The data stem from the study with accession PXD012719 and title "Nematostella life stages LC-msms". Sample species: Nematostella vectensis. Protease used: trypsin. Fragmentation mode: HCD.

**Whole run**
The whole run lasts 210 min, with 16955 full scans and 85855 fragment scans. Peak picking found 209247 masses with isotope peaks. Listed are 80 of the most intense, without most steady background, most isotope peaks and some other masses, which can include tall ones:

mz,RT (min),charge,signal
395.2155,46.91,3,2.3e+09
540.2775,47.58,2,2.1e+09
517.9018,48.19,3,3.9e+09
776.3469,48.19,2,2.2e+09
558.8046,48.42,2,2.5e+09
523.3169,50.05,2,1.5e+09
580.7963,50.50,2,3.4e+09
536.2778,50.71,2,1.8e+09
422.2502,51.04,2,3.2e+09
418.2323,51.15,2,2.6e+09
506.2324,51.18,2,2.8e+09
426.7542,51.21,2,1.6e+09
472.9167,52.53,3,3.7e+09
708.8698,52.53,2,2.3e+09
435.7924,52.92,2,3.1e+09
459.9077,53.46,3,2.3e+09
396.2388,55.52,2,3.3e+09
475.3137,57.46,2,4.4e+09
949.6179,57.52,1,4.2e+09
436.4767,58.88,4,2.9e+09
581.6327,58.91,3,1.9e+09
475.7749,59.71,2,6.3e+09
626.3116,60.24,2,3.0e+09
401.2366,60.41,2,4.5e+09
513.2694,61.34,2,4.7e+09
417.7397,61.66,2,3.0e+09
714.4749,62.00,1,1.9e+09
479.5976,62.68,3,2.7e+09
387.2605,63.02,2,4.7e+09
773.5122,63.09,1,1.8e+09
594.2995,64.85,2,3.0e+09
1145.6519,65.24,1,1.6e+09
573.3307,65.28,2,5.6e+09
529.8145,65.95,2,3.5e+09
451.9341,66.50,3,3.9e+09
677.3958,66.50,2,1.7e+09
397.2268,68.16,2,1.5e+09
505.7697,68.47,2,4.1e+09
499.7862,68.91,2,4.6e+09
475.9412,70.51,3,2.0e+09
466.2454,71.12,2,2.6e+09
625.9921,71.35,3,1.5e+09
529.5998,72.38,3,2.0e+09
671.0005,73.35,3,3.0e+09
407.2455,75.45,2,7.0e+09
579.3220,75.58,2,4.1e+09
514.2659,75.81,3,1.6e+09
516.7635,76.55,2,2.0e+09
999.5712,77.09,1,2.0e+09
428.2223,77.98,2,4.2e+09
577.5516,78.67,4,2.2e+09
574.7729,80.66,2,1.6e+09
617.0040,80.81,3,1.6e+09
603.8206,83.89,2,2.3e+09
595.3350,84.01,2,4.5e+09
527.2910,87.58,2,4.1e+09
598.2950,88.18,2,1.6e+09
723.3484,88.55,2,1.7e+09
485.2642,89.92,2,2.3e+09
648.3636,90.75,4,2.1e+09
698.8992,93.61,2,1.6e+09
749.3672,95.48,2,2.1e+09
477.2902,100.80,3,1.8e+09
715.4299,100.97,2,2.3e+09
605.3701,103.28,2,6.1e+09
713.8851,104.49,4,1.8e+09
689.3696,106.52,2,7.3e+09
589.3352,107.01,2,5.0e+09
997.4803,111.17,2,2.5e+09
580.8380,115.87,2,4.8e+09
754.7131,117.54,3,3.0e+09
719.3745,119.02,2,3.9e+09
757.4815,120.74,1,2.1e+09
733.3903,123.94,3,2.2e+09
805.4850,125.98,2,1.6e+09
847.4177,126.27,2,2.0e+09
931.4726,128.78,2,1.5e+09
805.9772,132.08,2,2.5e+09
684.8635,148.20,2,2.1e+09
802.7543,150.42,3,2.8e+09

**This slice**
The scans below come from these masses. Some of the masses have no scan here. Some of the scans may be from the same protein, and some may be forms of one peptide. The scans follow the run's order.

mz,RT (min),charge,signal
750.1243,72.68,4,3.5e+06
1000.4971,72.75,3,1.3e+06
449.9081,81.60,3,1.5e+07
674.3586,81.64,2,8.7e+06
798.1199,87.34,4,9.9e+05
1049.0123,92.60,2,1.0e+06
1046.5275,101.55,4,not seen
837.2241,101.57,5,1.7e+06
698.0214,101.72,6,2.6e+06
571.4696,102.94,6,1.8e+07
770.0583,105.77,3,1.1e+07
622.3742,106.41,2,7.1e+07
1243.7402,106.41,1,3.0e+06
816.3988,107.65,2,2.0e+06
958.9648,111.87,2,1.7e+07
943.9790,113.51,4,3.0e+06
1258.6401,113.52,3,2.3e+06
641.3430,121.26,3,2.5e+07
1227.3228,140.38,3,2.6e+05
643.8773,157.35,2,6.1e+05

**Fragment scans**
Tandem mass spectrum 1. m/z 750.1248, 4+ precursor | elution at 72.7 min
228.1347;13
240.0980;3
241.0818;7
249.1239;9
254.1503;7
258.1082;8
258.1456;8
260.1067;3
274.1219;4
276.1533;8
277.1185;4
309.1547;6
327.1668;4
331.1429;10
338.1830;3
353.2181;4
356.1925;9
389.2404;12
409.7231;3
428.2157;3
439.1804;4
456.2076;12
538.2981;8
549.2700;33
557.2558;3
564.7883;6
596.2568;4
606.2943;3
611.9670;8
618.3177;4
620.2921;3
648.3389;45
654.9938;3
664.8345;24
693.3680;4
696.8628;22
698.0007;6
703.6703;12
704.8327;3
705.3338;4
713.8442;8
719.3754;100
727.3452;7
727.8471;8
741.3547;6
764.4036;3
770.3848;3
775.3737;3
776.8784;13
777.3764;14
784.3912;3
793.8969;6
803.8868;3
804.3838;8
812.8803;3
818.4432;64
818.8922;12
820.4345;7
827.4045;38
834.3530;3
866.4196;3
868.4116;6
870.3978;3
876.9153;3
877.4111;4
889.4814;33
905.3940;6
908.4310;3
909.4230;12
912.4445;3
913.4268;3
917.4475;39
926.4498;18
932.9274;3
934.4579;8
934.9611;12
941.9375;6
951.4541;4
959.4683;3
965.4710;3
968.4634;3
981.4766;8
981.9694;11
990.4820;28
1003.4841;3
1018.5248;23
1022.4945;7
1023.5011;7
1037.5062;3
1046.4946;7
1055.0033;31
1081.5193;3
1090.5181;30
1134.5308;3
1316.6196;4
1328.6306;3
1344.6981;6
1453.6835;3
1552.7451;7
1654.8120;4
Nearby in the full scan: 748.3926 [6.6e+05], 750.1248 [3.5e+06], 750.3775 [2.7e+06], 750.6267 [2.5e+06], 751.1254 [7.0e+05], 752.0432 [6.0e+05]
Candidate: NLQTVHANSSYTHVTPTQEAVAVC(cam)LEK
How sure: near certain
From: Aminotransferase class I/classII large domain-containing protein (NEMVEDRAFT_v1g173158, A7SQB8)
Peak identities: y2 = 276.1533; y3 = 389.2404; y4 = 549.2700; y5 = 648.3389; y6 = 719.3754; y7 = 818.4432; y7++ = 409.7231; y8 = 889.4814; y9 = 1018.5248; b2 = 228.1347; b3 = 356.1925; b6 = 693.3680; b7 = 764.4036; b9 = 965.4710; b12 = 1316.6196; b13 = 1453.6835; b13++ = 727.3452; b14 = 1552.7451; b14++ = 776.8784; b15++ = 827.4045; b17++ = 926.4498; b18++ = 990.4820; b19++ = 1055.0033; b19+++ = 703.6703; b20++ = 1090.5181; y2-H2O = 258.1456; y10-H2O++ = 564.7883; b3-H2O = 338.1830; b5-H2O = 538.2981; b15-NH3++ = 818.8922; b17-H2O++ = 917.4475; b18-H2O++ = 981.4766; b18-NH3++ = 981.9694; b19-NH3++ = 1046.4946; b20-H2O++ = 1081.5193; QE-H2O internal = 240.0980; QE internal = 258.1082; VC(cam) internal = 260.1067; C(cam)L internal = 274.1219; PTQ-H2O internal = 309.1547; PTQ internal = 327.1668; AVC(cam) internal = 331.1429; TPTQ internal = 428.2157; SSYT internal = 439.1804; PTQE internal = 456.2076; b13++ isotope = 727.8471; b14++ isotope = 777.3764

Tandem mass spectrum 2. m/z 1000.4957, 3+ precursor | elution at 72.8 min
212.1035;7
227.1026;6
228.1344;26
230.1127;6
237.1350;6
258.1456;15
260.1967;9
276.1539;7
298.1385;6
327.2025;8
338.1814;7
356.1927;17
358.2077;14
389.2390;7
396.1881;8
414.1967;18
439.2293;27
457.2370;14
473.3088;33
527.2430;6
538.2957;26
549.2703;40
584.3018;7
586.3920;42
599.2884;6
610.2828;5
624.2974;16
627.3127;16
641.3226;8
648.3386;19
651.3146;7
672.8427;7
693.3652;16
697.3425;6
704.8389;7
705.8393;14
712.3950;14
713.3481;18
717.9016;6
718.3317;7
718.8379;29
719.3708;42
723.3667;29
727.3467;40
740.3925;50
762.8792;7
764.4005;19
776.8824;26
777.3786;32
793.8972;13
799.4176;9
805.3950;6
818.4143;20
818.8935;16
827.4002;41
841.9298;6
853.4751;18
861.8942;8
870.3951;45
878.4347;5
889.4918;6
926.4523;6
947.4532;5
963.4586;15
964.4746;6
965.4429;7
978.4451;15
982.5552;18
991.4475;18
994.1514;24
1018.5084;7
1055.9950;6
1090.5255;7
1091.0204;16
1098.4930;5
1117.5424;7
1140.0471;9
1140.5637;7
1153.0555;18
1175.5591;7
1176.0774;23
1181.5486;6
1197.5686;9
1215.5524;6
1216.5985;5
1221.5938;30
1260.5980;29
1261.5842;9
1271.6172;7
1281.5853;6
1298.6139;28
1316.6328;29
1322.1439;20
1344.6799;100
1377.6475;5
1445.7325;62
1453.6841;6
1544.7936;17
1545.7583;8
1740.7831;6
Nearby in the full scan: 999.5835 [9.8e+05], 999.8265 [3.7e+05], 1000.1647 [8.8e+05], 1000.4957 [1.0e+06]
Candidate: NLQTVHANSSYTHVTPTQEAVAVC(cam)LEK via the M+2 peak
How sure: near certain
From: Aminotransferase class I/classII large domain-containing protein (NEMVEDRAFT_v1g173158, A7SQB8)
Peak identities: y2 = 276.1539; y3 = 389.2390; y4 = 549.2703; y5 = 648.3386; y6 = 719.3708; y8 = 889.4918; y9 = 1018.5084; y12 = 1344.6799; y12++ = 672.8427; y13 = 1445.7325; y13++ = 723.3667; y14 = 1544.7936; y20++ = 1117.5424; y21++ = 1153.0555; y22++ = 1221.5938; b2 = 228.1344; b3 = 356.1927; b4 = 457.2370; b6 = 693.3652; b7 = 764.4005; b8 = 878.4347; b11 = 1215.5524; b12 = 1316.6328; b13 = 1453.6841; b13++ = 727.3467; b14++ = 776.8824; b15++ = 827.4002; b17++ = 926.4523; b20++ = 1090.5255; b21++ = 1140.0471; b22++ = 1175.5591; y2-H2O = 258.1456; y17-H2O++ = 964.4746; b3-H2O = 338.1814; b4-H2O = 439.2293; b5-H2O = 538.2957; b9-H2O = 947.4532; b11-H2O = 1197.5686; b11-H2O++ = 599.2884; b12-H2O = 1298.6139; b13-H2O++ = 718.3317; b13-NH3++ = 718.8379; b15-NH3++ = 818.8935; b23-NH3++ = 1216.5985; precursor-NH3+++ = 994.1514; QT-H2O internal = 212.1035; QT internal = 230.1127; VH internal = 237.1350; PTQEA internal = 527.2430; b14++ isotope = 777.3786; b20++ isotope = 1091.0204

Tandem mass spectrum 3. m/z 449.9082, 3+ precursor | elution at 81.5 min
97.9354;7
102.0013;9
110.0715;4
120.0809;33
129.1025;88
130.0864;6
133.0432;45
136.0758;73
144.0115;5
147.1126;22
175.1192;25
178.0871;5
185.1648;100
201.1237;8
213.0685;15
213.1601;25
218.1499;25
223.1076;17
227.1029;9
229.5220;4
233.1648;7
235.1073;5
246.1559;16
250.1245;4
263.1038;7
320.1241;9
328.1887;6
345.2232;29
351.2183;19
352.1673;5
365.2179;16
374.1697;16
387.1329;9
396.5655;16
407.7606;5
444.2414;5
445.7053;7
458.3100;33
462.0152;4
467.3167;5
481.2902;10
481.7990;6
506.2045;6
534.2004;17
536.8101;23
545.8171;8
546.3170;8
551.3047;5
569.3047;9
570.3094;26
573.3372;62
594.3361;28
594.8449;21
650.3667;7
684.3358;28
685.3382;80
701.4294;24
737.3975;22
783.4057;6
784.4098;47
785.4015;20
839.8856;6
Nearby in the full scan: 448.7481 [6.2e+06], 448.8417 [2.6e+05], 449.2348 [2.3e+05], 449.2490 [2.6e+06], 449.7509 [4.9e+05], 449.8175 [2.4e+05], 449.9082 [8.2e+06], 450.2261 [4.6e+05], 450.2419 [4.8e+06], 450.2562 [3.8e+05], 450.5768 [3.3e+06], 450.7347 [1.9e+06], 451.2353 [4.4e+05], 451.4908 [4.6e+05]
Candidate: C(cam)PEFIKDLVAR
How sure: near certain
From: 3-hydroxyacyl-CoA dehydrogenase (NEMVEDRAFT_v1g200530, A7RQC1)
Peak identities: y1 = 175.1192; y2 = 246.1559; y3 = 345.2232; y4 = 458.3100; y5 = 573.3372; y6 = 701.4294; y6++ = 351.2183; y7++ = 407.7606; y8++ = 481.2902; y9++ = 545.8171; y10++ = 594.3361; y10+++ = 396.5655; b3 = 387.1329; b4 = 534.2004; b7++ = 445.7053; y9-H2O++ = 536.8101; a1 = 133.0432; a4 = 506.2045; PEF internal = 374.1697; imm(F) = 120.0809; y9++ isotope = 546.3170
Looks chimeric with: LVDFGFAK (2+, m/z 448.75): y1 = 147.1126; b2 = 213.1601; y2 = 218.1499; b3 = 328.1887; y3 = 365.2179; y5 = 569.3047; y6 = 684.3358; y7 = 783.4057

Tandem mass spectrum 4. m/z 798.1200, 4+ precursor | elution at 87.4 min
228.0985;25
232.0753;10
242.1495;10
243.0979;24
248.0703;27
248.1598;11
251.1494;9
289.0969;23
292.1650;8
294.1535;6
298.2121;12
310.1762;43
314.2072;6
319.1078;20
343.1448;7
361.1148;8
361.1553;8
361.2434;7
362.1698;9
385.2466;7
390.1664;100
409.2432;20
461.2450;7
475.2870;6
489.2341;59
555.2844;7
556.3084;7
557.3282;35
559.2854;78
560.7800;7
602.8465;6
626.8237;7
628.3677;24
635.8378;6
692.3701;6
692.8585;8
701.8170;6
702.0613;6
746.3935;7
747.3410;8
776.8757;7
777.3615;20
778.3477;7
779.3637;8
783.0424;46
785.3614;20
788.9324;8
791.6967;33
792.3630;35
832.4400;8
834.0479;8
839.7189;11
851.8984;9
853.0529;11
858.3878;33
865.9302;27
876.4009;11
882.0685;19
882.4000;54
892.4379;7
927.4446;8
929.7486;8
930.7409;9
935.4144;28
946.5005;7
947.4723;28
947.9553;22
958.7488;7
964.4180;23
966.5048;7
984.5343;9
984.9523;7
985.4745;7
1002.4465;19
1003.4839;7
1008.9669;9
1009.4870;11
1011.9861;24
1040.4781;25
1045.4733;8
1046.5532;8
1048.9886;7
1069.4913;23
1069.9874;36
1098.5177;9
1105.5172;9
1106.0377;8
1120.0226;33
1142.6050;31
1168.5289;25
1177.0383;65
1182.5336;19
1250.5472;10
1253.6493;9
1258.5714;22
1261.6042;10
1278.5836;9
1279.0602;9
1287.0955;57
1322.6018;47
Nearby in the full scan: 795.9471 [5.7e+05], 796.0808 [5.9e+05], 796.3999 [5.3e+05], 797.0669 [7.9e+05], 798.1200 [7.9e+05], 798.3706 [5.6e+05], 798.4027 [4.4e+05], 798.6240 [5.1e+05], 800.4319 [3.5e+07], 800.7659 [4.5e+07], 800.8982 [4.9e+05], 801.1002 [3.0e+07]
Candidate: ALLSC(cam)AGYNTDEYNTNREEHEFVNLTK via the M+1 peak
How sure: near certain
From: Programmed cell death protein 10 dimerisation domain-containing protein (NEMVEDRAFT_v1g246324, A7SN69)
Peak identities: y2 = 248.1598; y3 = 361.2434; y4 = 475.2870; y14++ = 865.9302; y15++ = 947.4723; y16++ = 1011.9861; y17++ = 1069.4913; y18++ = 1120.0226; y19++ = 1177.0383; y20++ = 1258.5714; y21++ = 1287.0955; y21+++ = 858.3878; y22++ = 1322.6018; y22+++ = 882.0685; y23+++ = 935.4144; y24+++ = 964.4180; b3 = 298.2121; b4 = 385.2466; y5-NH3 = 557.3282; y7-H2O = 832.4400; y11-NH3++ = 692.8585; y16-NH3++ = 1003.4839; y19-NH3++ = 1168.5289; y21-NH3++ = 1278.5836; C(cam)AG internal = 289.0969; LLS internal = 314.2072; SC(cam)A internal = 319.1078; LSC(cam)-H2O internal = 343.1448; LSC(cam) internal = 361.1553; y22+++ isotope = 882.4000; y17++ isotope = 1069.9874

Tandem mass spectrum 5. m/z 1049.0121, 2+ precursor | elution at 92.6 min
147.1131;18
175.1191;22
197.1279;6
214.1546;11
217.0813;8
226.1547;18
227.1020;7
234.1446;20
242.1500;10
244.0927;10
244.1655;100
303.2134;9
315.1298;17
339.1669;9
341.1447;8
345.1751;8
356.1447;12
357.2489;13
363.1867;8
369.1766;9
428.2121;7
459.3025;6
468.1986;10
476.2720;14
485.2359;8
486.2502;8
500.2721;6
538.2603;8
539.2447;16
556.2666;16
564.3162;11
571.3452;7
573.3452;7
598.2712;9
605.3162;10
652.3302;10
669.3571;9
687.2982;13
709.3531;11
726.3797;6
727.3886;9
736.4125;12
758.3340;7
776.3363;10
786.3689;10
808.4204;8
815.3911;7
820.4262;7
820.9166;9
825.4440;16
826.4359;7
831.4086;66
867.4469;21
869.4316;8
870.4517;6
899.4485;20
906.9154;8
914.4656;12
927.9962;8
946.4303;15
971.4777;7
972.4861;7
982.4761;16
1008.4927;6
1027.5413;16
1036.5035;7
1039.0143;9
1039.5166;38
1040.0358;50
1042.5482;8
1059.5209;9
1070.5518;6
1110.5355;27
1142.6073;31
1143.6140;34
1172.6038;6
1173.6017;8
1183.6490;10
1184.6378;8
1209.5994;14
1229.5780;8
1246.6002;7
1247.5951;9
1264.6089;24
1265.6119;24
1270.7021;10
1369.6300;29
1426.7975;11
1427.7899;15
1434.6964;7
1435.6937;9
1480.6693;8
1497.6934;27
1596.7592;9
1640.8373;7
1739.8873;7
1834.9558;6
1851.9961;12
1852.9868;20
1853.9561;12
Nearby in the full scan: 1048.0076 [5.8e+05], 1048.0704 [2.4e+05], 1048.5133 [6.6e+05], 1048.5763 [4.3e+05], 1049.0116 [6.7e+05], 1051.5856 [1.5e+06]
Candidate: EGATSSKDFLLDPEELESK via the M+2 peak
How sure: near certain
From: Aminotransferase class I/classII large domain-containing protein (NEMVEDRAFT_v1g173158, A7SQB8)
Peak identities: y1 = 147.1131; y2 = 234.1446; y3 = 363.1867; y4 = 476.2720; y5 = 605.3162; y7 = 831.4086; y8 = 946.4303; y9 = 1059.5209; y10 = 1172.6038; y12 = 1434.6964; b8 = 776.3363; b10 = 1036.5035; b12 = 1264.6089; y3-H2O = 345.1751; b4-H2O = 341.1447; b8-H2O = 758.3340; b12-H2O = 1246.6002; a10 = 1008.4927; PEE internal = 356.1447; PEELE internal = 598.2712; y10 isotope = 1173.6017; b12-H2O isotope = 1247.5951; b12 isotope = 1265.6119; y12 isotope = 1435.6937

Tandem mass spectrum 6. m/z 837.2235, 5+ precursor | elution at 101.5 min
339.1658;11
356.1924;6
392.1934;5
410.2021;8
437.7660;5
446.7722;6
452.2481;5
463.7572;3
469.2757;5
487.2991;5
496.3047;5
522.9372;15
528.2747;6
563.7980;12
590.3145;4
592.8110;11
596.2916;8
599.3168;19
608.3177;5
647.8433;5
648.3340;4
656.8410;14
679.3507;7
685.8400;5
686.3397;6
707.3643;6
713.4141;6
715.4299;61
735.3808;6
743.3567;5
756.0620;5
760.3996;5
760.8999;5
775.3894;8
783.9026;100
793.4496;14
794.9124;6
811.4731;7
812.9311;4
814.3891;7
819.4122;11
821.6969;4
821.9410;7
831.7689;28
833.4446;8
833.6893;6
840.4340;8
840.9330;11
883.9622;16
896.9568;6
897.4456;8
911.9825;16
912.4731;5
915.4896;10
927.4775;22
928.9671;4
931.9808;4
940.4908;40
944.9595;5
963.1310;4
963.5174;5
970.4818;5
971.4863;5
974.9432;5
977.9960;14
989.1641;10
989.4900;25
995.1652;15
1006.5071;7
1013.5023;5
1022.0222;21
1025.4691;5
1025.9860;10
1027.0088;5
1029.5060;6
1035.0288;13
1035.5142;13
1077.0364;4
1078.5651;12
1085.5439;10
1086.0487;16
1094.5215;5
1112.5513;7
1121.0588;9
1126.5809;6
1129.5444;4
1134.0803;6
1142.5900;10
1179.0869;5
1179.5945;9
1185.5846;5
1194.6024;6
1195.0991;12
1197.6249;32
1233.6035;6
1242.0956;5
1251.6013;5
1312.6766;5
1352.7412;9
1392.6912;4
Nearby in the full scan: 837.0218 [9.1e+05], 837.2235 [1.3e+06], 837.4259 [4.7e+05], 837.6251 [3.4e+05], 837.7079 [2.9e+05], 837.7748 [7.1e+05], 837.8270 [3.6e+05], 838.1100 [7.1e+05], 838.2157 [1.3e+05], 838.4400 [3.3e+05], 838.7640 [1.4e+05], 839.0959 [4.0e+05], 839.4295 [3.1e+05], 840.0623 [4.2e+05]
Candidate: HKLFTALDEAAPPQC(cam)IFATNTSSIPVADISSVTNRHDR via the M+2 peak
How sure: very likely
Not ruled out: HKLFTALDEAAPPQC(cam)IFATN(deam)TSSIPVADISSVTNRHDR via the M+1 peak, long shot
Deamidation and a 13C precursor both add about 1 Da.
From: 3-hydroxyacyl-CoA dehydrogenase (NEMVEDRAFT_v1g200530, A7RQC1)
Peak identities (best match): y10++ = 592.8110; y12++ = 685.8400; y13++ = 735.3808; y14++ = 783.9026; y14+++ = 522.9372; y15++ = 840.4340; y16++ = 883.9622; y17++ = 927.4775; y18++ = 977.9960; y19++ = 1035.0288; y20++ = 1085.5439; y21++ = 1121.0588; y22++ = 1194.6024; y27+++ = 995.1652; b7 = 811.4731; b8++ = 463.7572; b9++ = 528.2747; b10 = 1126.5809; b10++ = 563.7980; b11 = 1197.6249; b11++ = 599.3168; b12++ = 647.8433; b14++ = 760.3996; b16++ = 896.9568; b17++ = 970.4818; y14-NH3++ = 775.3894; y20-NH3++ = 1077.0364; y21-NH3++ = 1112.5513; y22-H2O++ = 1185.5846; b11-H2O++ = 590.3145; b23-H2O++ = 1242.0956; PPQC(cam)IF internal = 743.3567; y12++ isotope = 686.3397; b14++ isotope = 760.8999; y15++ isotope = 840.9330; y20++ isotope = 1086.0487; y22++ isotope = 1195.0991

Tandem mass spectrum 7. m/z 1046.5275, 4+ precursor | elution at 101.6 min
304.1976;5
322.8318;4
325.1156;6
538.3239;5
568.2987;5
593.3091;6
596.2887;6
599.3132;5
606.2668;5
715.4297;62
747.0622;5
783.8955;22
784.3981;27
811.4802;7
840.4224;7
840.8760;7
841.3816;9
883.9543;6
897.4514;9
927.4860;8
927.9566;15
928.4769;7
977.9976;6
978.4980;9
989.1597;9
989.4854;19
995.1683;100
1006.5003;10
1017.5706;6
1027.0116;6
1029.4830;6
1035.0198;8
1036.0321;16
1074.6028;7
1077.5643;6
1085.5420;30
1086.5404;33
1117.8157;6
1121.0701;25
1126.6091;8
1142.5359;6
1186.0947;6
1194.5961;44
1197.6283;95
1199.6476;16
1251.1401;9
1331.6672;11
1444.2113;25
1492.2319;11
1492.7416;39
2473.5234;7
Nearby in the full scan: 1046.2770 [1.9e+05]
Candidate: HKLFTALDEAAPPQC(cam)IFATNTSSIPVADISSVTNRHDR via the M+3 peak
How sure: toss-up
Not ruled out: HKLFTALDEAAPPQ(deam)C(cam)IFATNTSSIPVADISSVTNRHDR via the M+2 peak, long shot
Deamidation and a 13C precursor both add about 1 Da.
From: 3-hydroxyacyl-CoA dehydrogenase (NEMVEDRAFT_v1g200530, A7RQC1)
Peak identities (best match): y7 = 897.4514; y14++ = 783.8955; y16++ = 883.9543; y17++ = 927.4860; y18++ = 977.9976; y19++ = 1035.0198; y20++ = 1085.5420; y21++ = 1121.0701; y22++ = 1194.5961; y23++ = 1251.1401; y27++ = 1492.2319; y27+++ = 995.1683; b7 = 811.4802; b10 = 1126.6091; b11 = 1197.6283; b11++ = 599.3132; b15++ = 840.4224; y22-NH3++ = 1186.0947; PPQC(cam)I internal = 596.2887; y14++ isotope = 784.3981; y18++ isotope = 978.4980; y27++ isotope = 1492.7416

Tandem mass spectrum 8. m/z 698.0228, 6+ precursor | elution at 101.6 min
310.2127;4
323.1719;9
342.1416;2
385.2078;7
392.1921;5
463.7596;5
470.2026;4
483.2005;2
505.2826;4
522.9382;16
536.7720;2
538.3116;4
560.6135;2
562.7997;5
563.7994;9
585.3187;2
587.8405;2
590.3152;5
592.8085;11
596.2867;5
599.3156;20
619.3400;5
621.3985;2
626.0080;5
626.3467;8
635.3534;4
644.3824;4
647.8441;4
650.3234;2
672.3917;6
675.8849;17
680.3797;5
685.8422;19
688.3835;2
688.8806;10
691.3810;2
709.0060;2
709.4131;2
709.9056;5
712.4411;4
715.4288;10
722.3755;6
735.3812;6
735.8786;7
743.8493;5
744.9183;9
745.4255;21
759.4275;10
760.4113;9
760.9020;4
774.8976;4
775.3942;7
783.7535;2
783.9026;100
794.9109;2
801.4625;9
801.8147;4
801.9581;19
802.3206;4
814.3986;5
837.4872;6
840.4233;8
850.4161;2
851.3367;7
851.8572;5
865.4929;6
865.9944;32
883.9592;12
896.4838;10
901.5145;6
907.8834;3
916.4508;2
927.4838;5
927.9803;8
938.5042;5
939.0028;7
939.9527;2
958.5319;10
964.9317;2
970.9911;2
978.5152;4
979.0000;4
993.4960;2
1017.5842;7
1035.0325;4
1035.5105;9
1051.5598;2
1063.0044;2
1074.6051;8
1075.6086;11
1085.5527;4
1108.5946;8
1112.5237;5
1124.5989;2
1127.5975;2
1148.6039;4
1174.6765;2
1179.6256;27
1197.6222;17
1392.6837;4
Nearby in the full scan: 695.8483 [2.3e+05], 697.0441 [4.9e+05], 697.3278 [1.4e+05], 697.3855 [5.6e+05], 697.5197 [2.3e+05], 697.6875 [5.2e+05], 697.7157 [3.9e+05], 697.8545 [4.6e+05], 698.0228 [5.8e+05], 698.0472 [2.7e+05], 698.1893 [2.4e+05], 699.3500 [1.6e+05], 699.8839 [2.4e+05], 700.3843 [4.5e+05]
Candidate: HKLFTALDEAAPPQC(cam)IFATNTSSIPVADISSVTNRHDR via the M+3 peak
How sure: very likely
From: 3-hydroxyacyl-CoA dehydrogenase (NEMVEDRAFT_v1g200530, A7RQC1)
Peak identities: y10++ = 592.8085; y11++ = 650.3234; y12++ = 685.8422; y13++ = 735.3812; y14++ = 783.9026; y14+++ = 522.9382; y16++ = 883.9592; y17++ = 927.4838; y19++ = 1035.0325; y20++ = 1085.5527; b8++ = 463.7596; b10++ = 563.7994; b11 = 1197.6222; b11++ = 599.3156; b12++ = 647.8441; b14++ = 760.4113; b15++ = 840.4233; b15+++ = 560.6135; y14-H2O++ = 774.8976; y14-NH3++ = 775.3942; b6-H2O = 680.3797; b10-H2O = 1108.5946; b11-H2O = 1179.6256; b11-H2O++ = 590.3152; IPV internal = 310.2127; PPQ internal = 323.1719; SSIP internal = 385.2078; PPQC(cam) internal = 483.2005; PPQC(cam)I internal = 596.2867; y13++ isotope = 735.8786; y17++ isotope = 927.9803

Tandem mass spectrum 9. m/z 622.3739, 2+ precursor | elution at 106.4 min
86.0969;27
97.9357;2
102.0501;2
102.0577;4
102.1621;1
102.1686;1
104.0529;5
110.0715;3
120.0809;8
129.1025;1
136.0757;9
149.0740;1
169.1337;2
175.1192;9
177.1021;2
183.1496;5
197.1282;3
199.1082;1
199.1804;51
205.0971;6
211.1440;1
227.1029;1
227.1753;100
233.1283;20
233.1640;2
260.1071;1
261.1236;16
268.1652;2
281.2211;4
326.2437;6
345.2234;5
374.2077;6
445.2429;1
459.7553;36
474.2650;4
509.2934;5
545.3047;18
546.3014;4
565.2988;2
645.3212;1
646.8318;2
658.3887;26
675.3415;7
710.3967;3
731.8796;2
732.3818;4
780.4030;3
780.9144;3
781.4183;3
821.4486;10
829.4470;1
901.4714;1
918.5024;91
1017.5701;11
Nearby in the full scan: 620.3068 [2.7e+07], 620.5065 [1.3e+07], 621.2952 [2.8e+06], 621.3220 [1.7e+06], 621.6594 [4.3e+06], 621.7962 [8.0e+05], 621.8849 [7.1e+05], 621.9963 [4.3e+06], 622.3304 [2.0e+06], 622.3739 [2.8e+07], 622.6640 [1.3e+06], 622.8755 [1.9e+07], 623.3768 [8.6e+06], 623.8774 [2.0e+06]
Candidate: LLVPYLAEAVR
How sure: near certain
From: 3-hydroxyacyl-CoA dehydrogenase (NEMVEDRAFT_v1g200530, A7RQC1)
Peak identities: y1 = 175.1192; y3 = 345.2234; y4 = 474.2650; y5 = 545.3047; y6 = 658.3887; y7 = 821.4486; y8 = 918.5024; y8++ = 459.7553; y9 = 1017.5701; y9++ = 509.2934; b2 = 227.1753; b3 = 326.2437; y8-NH3 = 901.4714; a2 = 199.1804; VP-CO internal = 169.1337; VP internal = 197.1282; PY-CO internal = 233.1283; PY internal = 261.1236; PYL internal = 374.2077; PYLA internal = 445.2429; PYLAEA internal = 645.3212; imm(L/I) = 86.0969; imm(Y) = 136.0757

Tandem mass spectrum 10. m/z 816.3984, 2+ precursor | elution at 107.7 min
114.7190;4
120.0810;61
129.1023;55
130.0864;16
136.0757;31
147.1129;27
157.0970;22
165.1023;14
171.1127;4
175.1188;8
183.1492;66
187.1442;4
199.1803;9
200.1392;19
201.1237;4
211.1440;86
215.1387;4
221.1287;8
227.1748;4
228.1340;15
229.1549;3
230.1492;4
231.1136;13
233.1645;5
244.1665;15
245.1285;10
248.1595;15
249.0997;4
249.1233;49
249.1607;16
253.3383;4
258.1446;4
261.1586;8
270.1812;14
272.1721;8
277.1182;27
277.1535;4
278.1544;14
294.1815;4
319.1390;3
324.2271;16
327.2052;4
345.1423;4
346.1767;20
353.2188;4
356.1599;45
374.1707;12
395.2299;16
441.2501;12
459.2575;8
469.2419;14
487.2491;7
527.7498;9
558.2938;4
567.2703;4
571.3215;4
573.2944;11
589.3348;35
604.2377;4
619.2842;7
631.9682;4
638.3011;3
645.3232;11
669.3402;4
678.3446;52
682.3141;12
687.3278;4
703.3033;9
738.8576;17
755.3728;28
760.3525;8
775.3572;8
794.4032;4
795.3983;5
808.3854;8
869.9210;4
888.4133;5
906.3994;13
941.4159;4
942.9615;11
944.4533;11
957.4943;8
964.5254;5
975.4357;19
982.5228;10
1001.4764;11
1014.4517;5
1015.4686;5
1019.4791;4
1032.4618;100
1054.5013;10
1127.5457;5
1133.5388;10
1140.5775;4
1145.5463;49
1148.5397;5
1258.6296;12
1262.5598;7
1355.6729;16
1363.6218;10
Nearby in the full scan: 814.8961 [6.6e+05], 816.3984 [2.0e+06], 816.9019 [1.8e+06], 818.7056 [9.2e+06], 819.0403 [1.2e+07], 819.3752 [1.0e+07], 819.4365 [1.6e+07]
Candidate: EFPLIGSQDSYFTK
How sure: near certain
From: Aminotransferase class I/classII large domain-containing protein (NEMVEDRAFT_v1g173158, A7SQB8)
Peak identities: y1 = 147.1129; y2 = 248.1595; y3 = 395.2299; y4 = 558.2938; y5 = 645.3232; y6 = 760.3525; y7 = 888.4133; y8 = 975.4357; y9 = 1032.4618; y10 = 1145.5463; y11 = 1258.6296; y12 = 1355.6729; y12++ = 678.3446; b2 = 277.1182; b3 = 374.1707; b4 = 487.2491; y1-H2O = 129.1023; y1-NH3 = 130.0864; y2-H2O = 230.1492; y9-H2O = 1014.4517; y10-H2O = 1127.5457; y12-H2O++ = 669.3402; b3-H2O = 356.1599; b4-H2O = 469.2419; a2 = 249.1233; a3 = 346.1767; a4 = 459.2575; IG internal = 171.1127; PL-CO internal = 183.1492; LI-CO internal = 199.1803; PL internal = 211.1440; LI internal = 227.1748; FP internal = 245.1285; IGS internal = 258.1446; PLI internal = 324.2271; imm(F) = 120.0810; imm(Y) = 136.0757

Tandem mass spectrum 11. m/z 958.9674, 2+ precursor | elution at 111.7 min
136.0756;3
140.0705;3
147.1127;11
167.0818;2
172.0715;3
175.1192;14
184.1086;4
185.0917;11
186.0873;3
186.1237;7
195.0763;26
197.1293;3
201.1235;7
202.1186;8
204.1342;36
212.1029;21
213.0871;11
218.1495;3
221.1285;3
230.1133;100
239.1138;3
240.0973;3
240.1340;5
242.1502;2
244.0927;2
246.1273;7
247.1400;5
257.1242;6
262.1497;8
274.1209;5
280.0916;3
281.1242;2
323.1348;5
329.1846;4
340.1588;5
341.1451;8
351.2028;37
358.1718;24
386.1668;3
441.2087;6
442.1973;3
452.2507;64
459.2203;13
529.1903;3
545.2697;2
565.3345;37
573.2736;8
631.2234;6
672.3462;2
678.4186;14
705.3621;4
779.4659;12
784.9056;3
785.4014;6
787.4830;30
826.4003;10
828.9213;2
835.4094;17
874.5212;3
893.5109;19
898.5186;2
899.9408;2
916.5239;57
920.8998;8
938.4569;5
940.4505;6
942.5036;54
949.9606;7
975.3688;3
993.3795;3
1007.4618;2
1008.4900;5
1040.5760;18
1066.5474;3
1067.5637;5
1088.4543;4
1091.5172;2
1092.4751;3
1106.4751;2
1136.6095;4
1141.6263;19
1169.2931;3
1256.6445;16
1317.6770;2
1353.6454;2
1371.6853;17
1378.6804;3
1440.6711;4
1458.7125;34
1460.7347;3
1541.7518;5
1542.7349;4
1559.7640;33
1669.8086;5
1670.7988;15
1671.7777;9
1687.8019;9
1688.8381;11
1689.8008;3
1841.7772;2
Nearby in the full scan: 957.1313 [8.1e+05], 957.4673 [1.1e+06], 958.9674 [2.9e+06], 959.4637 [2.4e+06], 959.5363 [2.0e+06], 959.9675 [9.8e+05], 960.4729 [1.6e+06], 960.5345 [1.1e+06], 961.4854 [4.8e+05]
Candidate: TQQTSDDTFNTLLTFGK
How sure: near certain
From: 3-hydroxyacyl-CoA dehydrogenase (NEMVEDRAFT_v1g200530, A7RQC1)
Peak identities: y1 = 147.1127; y2 = 204.1342; y3 = 351.2028; y4 = 452.2507; y5 = 565.3345; y6 = 678.4186; y7 = 779.4659; y8 = 893.5109; y9 = 1040.5760; y10 = 1141.6263; y11 = 1256.6445; y12 = 1371.6853; y13 = 1458.7125; y14 = 1559.7640; b2 = 230.1133; b3 = 358.1718; b4 = 459.2203; y2-H2O = 186.1237; y14-H2O = 1541.7518; y14-NH3 = 1542.7349; y15-H2O = 1669.8086; y15-NH3 = 1670.7988; y15-H2O++ = 835.4094; b2-H2O = 212.1029; b2-NH3 = 213.0871; b3-H2O = 340.1588; b3-NH3 = 341.1451; b4-H2O = 441.2087; b4-NH3 = 442.1973; a2 = 202.1186; precursor-H2O++ = 949.9606; QQ internal = 257.1242; NTL internal = 329.1846

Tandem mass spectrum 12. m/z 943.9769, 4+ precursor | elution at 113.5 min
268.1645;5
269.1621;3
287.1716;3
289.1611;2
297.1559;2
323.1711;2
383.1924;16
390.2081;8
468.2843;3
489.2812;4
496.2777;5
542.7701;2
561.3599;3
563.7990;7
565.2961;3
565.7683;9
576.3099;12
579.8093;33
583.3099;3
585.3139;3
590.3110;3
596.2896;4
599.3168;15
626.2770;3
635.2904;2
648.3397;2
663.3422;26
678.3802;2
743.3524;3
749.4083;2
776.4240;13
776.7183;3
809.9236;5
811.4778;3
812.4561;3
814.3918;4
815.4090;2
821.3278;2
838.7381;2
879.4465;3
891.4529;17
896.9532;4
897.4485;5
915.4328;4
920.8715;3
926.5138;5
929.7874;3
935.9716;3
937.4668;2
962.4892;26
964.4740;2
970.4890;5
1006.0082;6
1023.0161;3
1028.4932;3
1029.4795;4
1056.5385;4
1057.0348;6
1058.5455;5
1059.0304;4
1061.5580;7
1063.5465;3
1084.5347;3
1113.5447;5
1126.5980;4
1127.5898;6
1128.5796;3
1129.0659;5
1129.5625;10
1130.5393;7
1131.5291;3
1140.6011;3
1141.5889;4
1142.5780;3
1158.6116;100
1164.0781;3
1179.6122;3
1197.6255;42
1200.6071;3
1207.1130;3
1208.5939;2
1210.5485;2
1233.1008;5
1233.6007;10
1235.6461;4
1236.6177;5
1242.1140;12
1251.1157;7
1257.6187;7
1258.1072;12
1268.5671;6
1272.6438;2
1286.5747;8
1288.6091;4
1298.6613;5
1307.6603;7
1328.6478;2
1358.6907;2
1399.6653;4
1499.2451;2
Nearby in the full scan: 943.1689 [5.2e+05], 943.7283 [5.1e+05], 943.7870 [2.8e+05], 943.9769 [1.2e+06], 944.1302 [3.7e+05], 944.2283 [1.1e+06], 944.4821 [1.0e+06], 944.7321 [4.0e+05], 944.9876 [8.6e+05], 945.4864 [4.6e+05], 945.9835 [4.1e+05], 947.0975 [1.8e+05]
Candidate: HKLFTALDEAAPPQC(cam)IFATNTSSIPVADISSVTNR via the M+1 peak
How sure: near certain
From: 3-hydroxyacyl-CoA dehydrogenase (NEMVEDRAFT_v1g200530, A7RQC1)
Peak identities: y2 = 289.1611; y3 = 390.2081; y4 = 489.2812; y5 = 576.3099; y6 = 663.3422; y7 = 776.4240; y8 = 891.4529; y9 = 962.4892; y10 = 1061.5580; y11 = 1158.6116; y11++ = 579.8093; b7 = 811.4778; b8 = 926.5138; b10 = 1126.5980; b10++ = 563.7990; b11 = 1197.6255; b11++ = 599.3168; b16++ = 896.9532; b17++ = 970.4890; b18++ = 1006.0082; b19++ = 1056.5385; b20++ = 1113.5447; b21++ = 1164.0781; b23++ = 1251.1157; b24++ = 1307.6603; b26+++ = 937.4668; y6-H2O++ = 323.1711; y11-H2O = 1140.6011; y11-NH3 = 1141.5889; b11-H2O = 1179.6122; b11-H2O++ = 590.3110; b23-H2O++ = 1242.1140; b24-H2O++ = 1298.6613; PVA internal = 268.1645; PVAD internal = 383.1924; PVADI internal = 496.2777; PVADIS internal = 583.3099; PPQC(cam)I internal = 596.2896; PPQC(cam)IF internal = 743.3524; b16++ isotope = 897.4485; b19++ isotope = 1057.0348

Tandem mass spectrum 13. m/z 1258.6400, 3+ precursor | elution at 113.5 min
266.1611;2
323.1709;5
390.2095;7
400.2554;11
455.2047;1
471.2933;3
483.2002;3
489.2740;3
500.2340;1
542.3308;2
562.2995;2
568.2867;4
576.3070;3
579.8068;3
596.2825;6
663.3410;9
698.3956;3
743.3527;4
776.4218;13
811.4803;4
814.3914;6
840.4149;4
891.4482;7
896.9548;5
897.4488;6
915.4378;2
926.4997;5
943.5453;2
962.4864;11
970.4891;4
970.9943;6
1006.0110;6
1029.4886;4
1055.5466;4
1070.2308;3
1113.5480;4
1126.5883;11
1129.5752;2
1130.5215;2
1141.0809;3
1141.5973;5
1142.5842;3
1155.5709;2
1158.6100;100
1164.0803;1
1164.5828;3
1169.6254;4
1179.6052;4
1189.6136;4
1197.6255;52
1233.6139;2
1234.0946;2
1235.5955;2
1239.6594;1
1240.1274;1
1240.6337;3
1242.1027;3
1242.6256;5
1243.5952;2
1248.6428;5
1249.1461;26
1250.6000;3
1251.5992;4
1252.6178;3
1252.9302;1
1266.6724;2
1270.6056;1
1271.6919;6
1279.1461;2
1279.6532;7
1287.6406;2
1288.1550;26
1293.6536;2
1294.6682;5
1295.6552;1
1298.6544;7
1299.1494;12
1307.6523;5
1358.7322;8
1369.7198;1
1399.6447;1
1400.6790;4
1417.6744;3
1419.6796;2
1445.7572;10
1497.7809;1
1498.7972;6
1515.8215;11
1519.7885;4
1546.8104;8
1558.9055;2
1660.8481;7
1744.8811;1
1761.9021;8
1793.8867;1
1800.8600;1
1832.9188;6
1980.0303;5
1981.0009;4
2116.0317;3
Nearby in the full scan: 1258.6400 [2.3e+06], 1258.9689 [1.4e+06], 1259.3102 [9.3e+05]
Candidate: HKLFTALDEAAPPQC(cam)IFATNTSSIPVADISSVTNR via the M+2 peak
How sure: near certain
From: 3-hydroxyacyl-CoA dehydrogenase (NEMVEDRAFT_v1g200530, A7RQC1)
Peak identities: y3 = 390.2095; y4 = 489.2740; y5 = 576.3070; y6 = 663.3410; y7 = 776.4218; y8 = 891.4482; y9 = 962.4864; y11 = 1158.6100; y11++ = 579.8068; y12 = 1271.6919; y13 = 1358.7322; y14 = 1445.7572; y15 = 1546.8104; y16 = 1660.8481; y17 = 1761.9021; y18 = 1832.9188; y19 = 1980.0303; y24++ = 1288.1550; b2 = 266.1611; b6 = 698.3956; b7 = 811.4803; b8 = 926.4997; b9 = 1055.5466; b10 = 1126.5883; b11 = 1197.6255; b12 = 1294.6682; b14 = 1519.7885; b15++ = 840.4149; b16++ = 896.9548; b17++ = 970.4891; b18++ = 1006.0110; b20++ = 1113.5480; b21++ = 1164.0803; b24++ = 1307.6523; y6-H2O++ = 323.1709; y11-NH3 = 1141.5973; y17-NH3 = 1744.8811; y24-H2O++ = 1279.1461; b11-H2O = 1179.6052; b21-NH3++ = 1155.5709; b23-H2O++ = 1242.1027; b24-H2O++ = 1298.6544; b24-NH3++ = 1299.1494; a11 = 1169.6254; PPQC(cam) internal = 483.2002; PPQC(cam)I internal = 596.2825; PPQC(cam)IF internal = 743.3527; b16++ isotope = 897.4488; b17++ isotope = 970.9943; b21++ isotope = 1164.5828; y24-H2O++ isotope = 1279.6532

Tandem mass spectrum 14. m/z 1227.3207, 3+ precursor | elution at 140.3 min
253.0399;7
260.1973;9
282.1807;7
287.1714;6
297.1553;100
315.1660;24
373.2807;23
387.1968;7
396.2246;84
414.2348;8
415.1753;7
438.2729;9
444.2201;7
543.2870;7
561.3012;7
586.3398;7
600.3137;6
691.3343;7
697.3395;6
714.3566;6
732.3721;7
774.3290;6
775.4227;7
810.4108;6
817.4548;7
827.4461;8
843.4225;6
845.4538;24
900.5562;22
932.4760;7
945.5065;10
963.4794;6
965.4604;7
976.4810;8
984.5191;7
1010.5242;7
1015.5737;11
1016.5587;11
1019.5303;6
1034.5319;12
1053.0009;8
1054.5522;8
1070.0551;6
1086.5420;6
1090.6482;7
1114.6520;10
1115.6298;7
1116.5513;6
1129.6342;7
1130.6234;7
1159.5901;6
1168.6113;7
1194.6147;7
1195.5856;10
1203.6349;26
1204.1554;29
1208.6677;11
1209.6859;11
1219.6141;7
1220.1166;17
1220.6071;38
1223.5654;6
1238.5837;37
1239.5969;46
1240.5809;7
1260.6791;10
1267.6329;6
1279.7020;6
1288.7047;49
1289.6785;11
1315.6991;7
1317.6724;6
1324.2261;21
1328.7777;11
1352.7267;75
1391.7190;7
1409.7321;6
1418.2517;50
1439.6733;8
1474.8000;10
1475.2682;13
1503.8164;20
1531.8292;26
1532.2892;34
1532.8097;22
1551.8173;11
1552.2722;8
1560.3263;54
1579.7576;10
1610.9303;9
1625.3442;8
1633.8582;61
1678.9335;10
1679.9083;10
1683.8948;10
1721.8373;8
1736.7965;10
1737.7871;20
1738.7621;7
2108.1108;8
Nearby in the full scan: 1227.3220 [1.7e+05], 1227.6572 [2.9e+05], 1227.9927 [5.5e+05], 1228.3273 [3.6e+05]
Candidate: NVTVFGGGLMGAGIAQVAAATDHNVTIVDQTNAILIK
How sure: near certain
From: 3-hydroxyacyl-CoA dehydrogenase (NEMVEDRAFT_v1g200530, A7RQC1)
Peak identities: y2 = 260.1973; y3 = 373.2807; y8 = 900.5562; y9 = 1015.5737; y10 = 1114.6520; y12 = 1328.7777; y15 = 1678.9335; y20 = 2108.1108; y20++ = 1054.5522; y23++ = 1203.6349; y25++ = 1288.7047; y26++ = 1324.2261; y27++ = 1352.7267; y28++ = 1418.2517; y29++ = 1474.8000; y31++ = 1531.8292; y32++ = 1560.3263; y33++ = 1633.8582; b3 = 315.1660; b4 = 414.2348; b5 = 561.3012; b8 = 732.3721; b9 = 845.4538; b10 = 976.4810; b23++ = 1070.0551; y19-NH3++ = 1010.5242; y25-H2O++ = 1279.7020; y26-NH3++ = 1315.6991; y28-NH3++ = 1409.7321; y32-NH3++ = 1551.8173; y33-NH3++ = 1625.3442; b3-H2O = 297.1553; b4-H2O = 396.2246; b5-H2O = 543.2870; b6-H2O = 600.3137; b8-H2O = 714.3566; b9-H2O = 827.4461; b12-H2O = 1086.5420; a3 = 287.1714; a9 = 817.4548

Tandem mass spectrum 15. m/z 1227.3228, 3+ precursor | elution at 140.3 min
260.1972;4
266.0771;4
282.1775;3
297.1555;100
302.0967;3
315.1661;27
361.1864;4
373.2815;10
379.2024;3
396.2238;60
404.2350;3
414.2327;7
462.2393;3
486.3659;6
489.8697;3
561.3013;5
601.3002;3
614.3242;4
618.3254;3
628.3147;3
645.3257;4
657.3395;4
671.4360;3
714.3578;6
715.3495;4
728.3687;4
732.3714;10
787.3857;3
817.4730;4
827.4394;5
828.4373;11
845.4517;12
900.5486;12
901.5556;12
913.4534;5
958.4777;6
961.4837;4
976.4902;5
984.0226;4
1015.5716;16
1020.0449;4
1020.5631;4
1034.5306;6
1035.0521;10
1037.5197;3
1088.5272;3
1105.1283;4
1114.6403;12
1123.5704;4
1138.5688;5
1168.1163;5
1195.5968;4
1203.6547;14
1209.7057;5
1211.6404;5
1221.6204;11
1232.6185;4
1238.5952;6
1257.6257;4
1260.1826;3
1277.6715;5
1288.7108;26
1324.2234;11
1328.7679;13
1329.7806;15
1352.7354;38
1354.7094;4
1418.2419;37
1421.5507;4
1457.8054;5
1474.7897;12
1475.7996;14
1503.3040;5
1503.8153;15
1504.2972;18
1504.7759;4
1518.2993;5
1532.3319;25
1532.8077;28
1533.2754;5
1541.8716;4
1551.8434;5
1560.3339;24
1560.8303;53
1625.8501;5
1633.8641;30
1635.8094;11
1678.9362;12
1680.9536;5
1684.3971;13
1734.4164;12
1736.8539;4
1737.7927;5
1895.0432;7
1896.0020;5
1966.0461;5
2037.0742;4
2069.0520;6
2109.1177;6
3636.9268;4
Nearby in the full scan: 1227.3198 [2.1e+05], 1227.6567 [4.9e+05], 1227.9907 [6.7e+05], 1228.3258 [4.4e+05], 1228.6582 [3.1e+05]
The same precursor as scan 14 and at about the same time. Shared peaks include scan 14's y23++, y25++, y26++, y27++, y28++, y29++, y32++ and y33++.
Candidate: NVTVFGGGLMGAGIAQVAAATDHNVTIVDQTNAILIK
How sure: near certain
From: 3-hydroxyacyl-CoA dehydrogenase (NEMVEDRAFT_v1g200530, A7RQC1)
Peak identities: y2 = 260.1972; y3 = 373.2815; y4 = 486.3659; y6 = 671.4360; y8 = 900.5486; y9 = 1015.5716; y10 = 1114.6403; y12 = 1328.7679; y14 = 1541.8716; y15 = 1678.9362; y17 = 1895.0432; y18 = 1966.0461; y19 = 2037.0742; y22++ = 1168.1163; y23++ = 1203.6547; y24++ = 1260.1826; y25++ = 1288.7108; y26++ = 1324.2234; y27++ = 1352.7354; y28++ = 1418.2419; y29++ = 1474.7897; y30++ = 1503.3040; y32++ = 1560.3339; y33++ = 1633.8641; b3 = 315.1661; b4 = 414.2327; b5 = 561.3013; b6 = 618.3254; b8 = 732.3714; b9 = 845.4517; b10 = 976.4902; y11-H2O = 1209.7057; y32-NH3++ = 1551.8434; b3-H2O = 297.1555; b4-H2O = 396.2238; b6-NH3 = 601.3002; b7-H2O = 657.3395; b8-H2O = 714.3578; b8-NH3 = 715.3495; b9-H2O = 827.4394; b9-NH3 = 828.4373; b10-H2O = 958.4777; b14-NH3 = 1257.6257; b18-H2O = 1625.8501; VFGG internal = 361.1864; y8 isotope = 901.5556; y12 isotope = 1329.7806; y30++ isotope = 1503.8153; y32++ isotope = 1560.8303

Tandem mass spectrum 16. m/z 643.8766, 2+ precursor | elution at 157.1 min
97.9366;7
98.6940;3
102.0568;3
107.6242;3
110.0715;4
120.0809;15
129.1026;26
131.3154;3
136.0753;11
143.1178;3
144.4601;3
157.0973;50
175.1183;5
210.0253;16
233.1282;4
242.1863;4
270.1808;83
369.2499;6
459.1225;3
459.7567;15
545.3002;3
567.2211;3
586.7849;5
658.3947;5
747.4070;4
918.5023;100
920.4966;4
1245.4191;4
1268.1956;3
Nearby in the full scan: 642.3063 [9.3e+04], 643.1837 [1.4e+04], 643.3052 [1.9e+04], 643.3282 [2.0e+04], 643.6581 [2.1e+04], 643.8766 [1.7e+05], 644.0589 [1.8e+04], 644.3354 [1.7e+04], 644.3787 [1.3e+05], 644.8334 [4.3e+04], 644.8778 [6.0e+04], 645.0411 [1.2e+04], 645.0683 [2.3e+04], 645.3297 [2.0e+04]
Relative to scan 9, this peptide measures about 43.01 Da heavier. Recurring here: that scan's y1, y5, y6, y8 and y8++. Shifted by that mass: scan 9's b2 to 270.1808, b3 to 369.2499.
Candidate: (carb)-LLVPYLAEAVR
How sure: very likely
From: 3-hydroxyacyl-CoA dehydrogenase (NEMVEDRAFT_v1g200530, A7RQC1)
Peak identities: y1 = 175.1183; y5 = 545.3002; y6 = 658.3947; y8 = 918.5023; y8++ = 459.7567; b1 = 157.0973; b2 = 270.1808; b3 = 369.2499; a1 = 129.1026; a2 = 242.1863; imm(Y) = 136.0753

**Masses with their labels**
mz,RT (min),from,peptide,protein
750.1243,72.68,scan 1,NLQTVHANSSYTHVTPTQEAVAVC(cam)LEK,Aminotransferase class I/classII large domain-containing protein (A7SQB8)
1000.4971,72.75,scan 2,NLQTVHANSSYTHVTPTQEAVAVC(cam)LEK via the M+2 peak,Aminotransferase class I/classII large domain-containing protein (A7SQB8)
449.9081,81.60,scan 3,C(cam)PEFIKDLVAR,3-hydroxyacyl-CoA dehydrogenase (A7RQC1)
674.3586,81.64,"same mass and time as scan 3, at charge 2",C(cam)PEFIKDLVAR,3-hydroxyacyl-CoA dehydrogenase (A7RQC1)
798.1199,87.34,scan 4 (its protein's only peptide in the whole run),ALLSC(cam)AGYNTDEYNTNREEHEFVNLTK via the M+1 peak,Programmed cell death protein 10 dimerisation domain-containing protein (A7SN69) (rests on one peptide)
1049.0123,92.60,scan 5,EGATSSKDFLLDPEELESK via the M+2 peak,Aminotransferase class I/classII large domain-containing protein (A7SQB8)
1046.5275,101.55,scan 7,HKLFTALDEAAPPQC(cam)IFATNTSSIPVADISSVTNRHDR via the M+3 peak (uncertain),3-hydroxyacyl-CoA dehydrogenase (A7RQC1)
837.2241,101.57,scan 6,HKLFTALDEAAPPQC(cam)IFATNTSSIPVADISSVTNRHDR via the M+2 peak,3-hydroxyacyl-CoA dehydrogenase (A7RQC1)
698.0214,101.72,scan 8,HKLFTALDEAAPPQC(cam)IFATNTSSIPVADISSVTNRHDR via the M+3 peak,3-hydroxyacyl-CoA dehydrogenase (A7RQC1)
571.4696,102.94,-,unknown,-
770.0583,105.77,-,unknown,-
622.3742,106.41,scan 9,LLVPYLAEAVR,3-hydroxyacyl-CoA dehydrogenase (A7RQC1)
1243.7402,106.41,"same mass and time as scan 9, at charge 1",LLVPYLAEAVR,3-hydroxyacyl-CoA dehydrogenase (A7RQC1)
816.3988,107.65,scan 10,EFPLIGSQDSYFTK,Aminotransferase class I/classII large domain-containing protein (A7SQB8)
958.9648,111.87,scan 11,TQQTSDDTFNTLLTFGK,3-hydroxyacyl-CoA dehydrogenase (A7RQC1)
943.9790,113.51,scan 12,HKLFTALDEAAPPQC(cam)IFATNTSSIPVADISSVTNR via the M+1 peak,3-hydroxyacyl-CoA dehydrogenase (A7RQC1)
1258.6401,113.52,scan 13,HKLFTALDEAAPPQC(cam)IFATNTSSIPVADISSVTNR via the M+2 peak,3-hydroxyacyl-CoA dehydrogenase (A7RQC1)
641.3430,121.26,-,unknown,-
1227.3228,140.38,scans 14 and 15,NVTVFGGGLMGAGIAQVAAATDHNVTIVDQTNAILIK,3-hydroxyacyl-CoA dehydrogenase (A7RQC1)
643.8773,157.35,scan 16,(carb)-LLVPYLAEAVR,3-hydroxyacyl-CoA dehydrogenase (A7RQC1)

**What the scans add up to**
- Scans 1, 2, 5 and 10: 3 peptides of Aminotransferase class I/classII large domain-containing protein (NEMVEDRAFT_v1g173158, A7SQB8). These scans cover residues 158-176 and 275-315 of its 432 residues.
- Scans 3, 6, 7, 8, 9, 11, 12, 13, 14, 15 and 16: 6 peptides of 3-hydroxyacyl-CoA dehydrogenase (NEMVEDRAFT_v1g200530, A7RQC1). These scans cover residues 45-81, 144-181, 202-218, 238-248 and 305-315 of its 335 residues.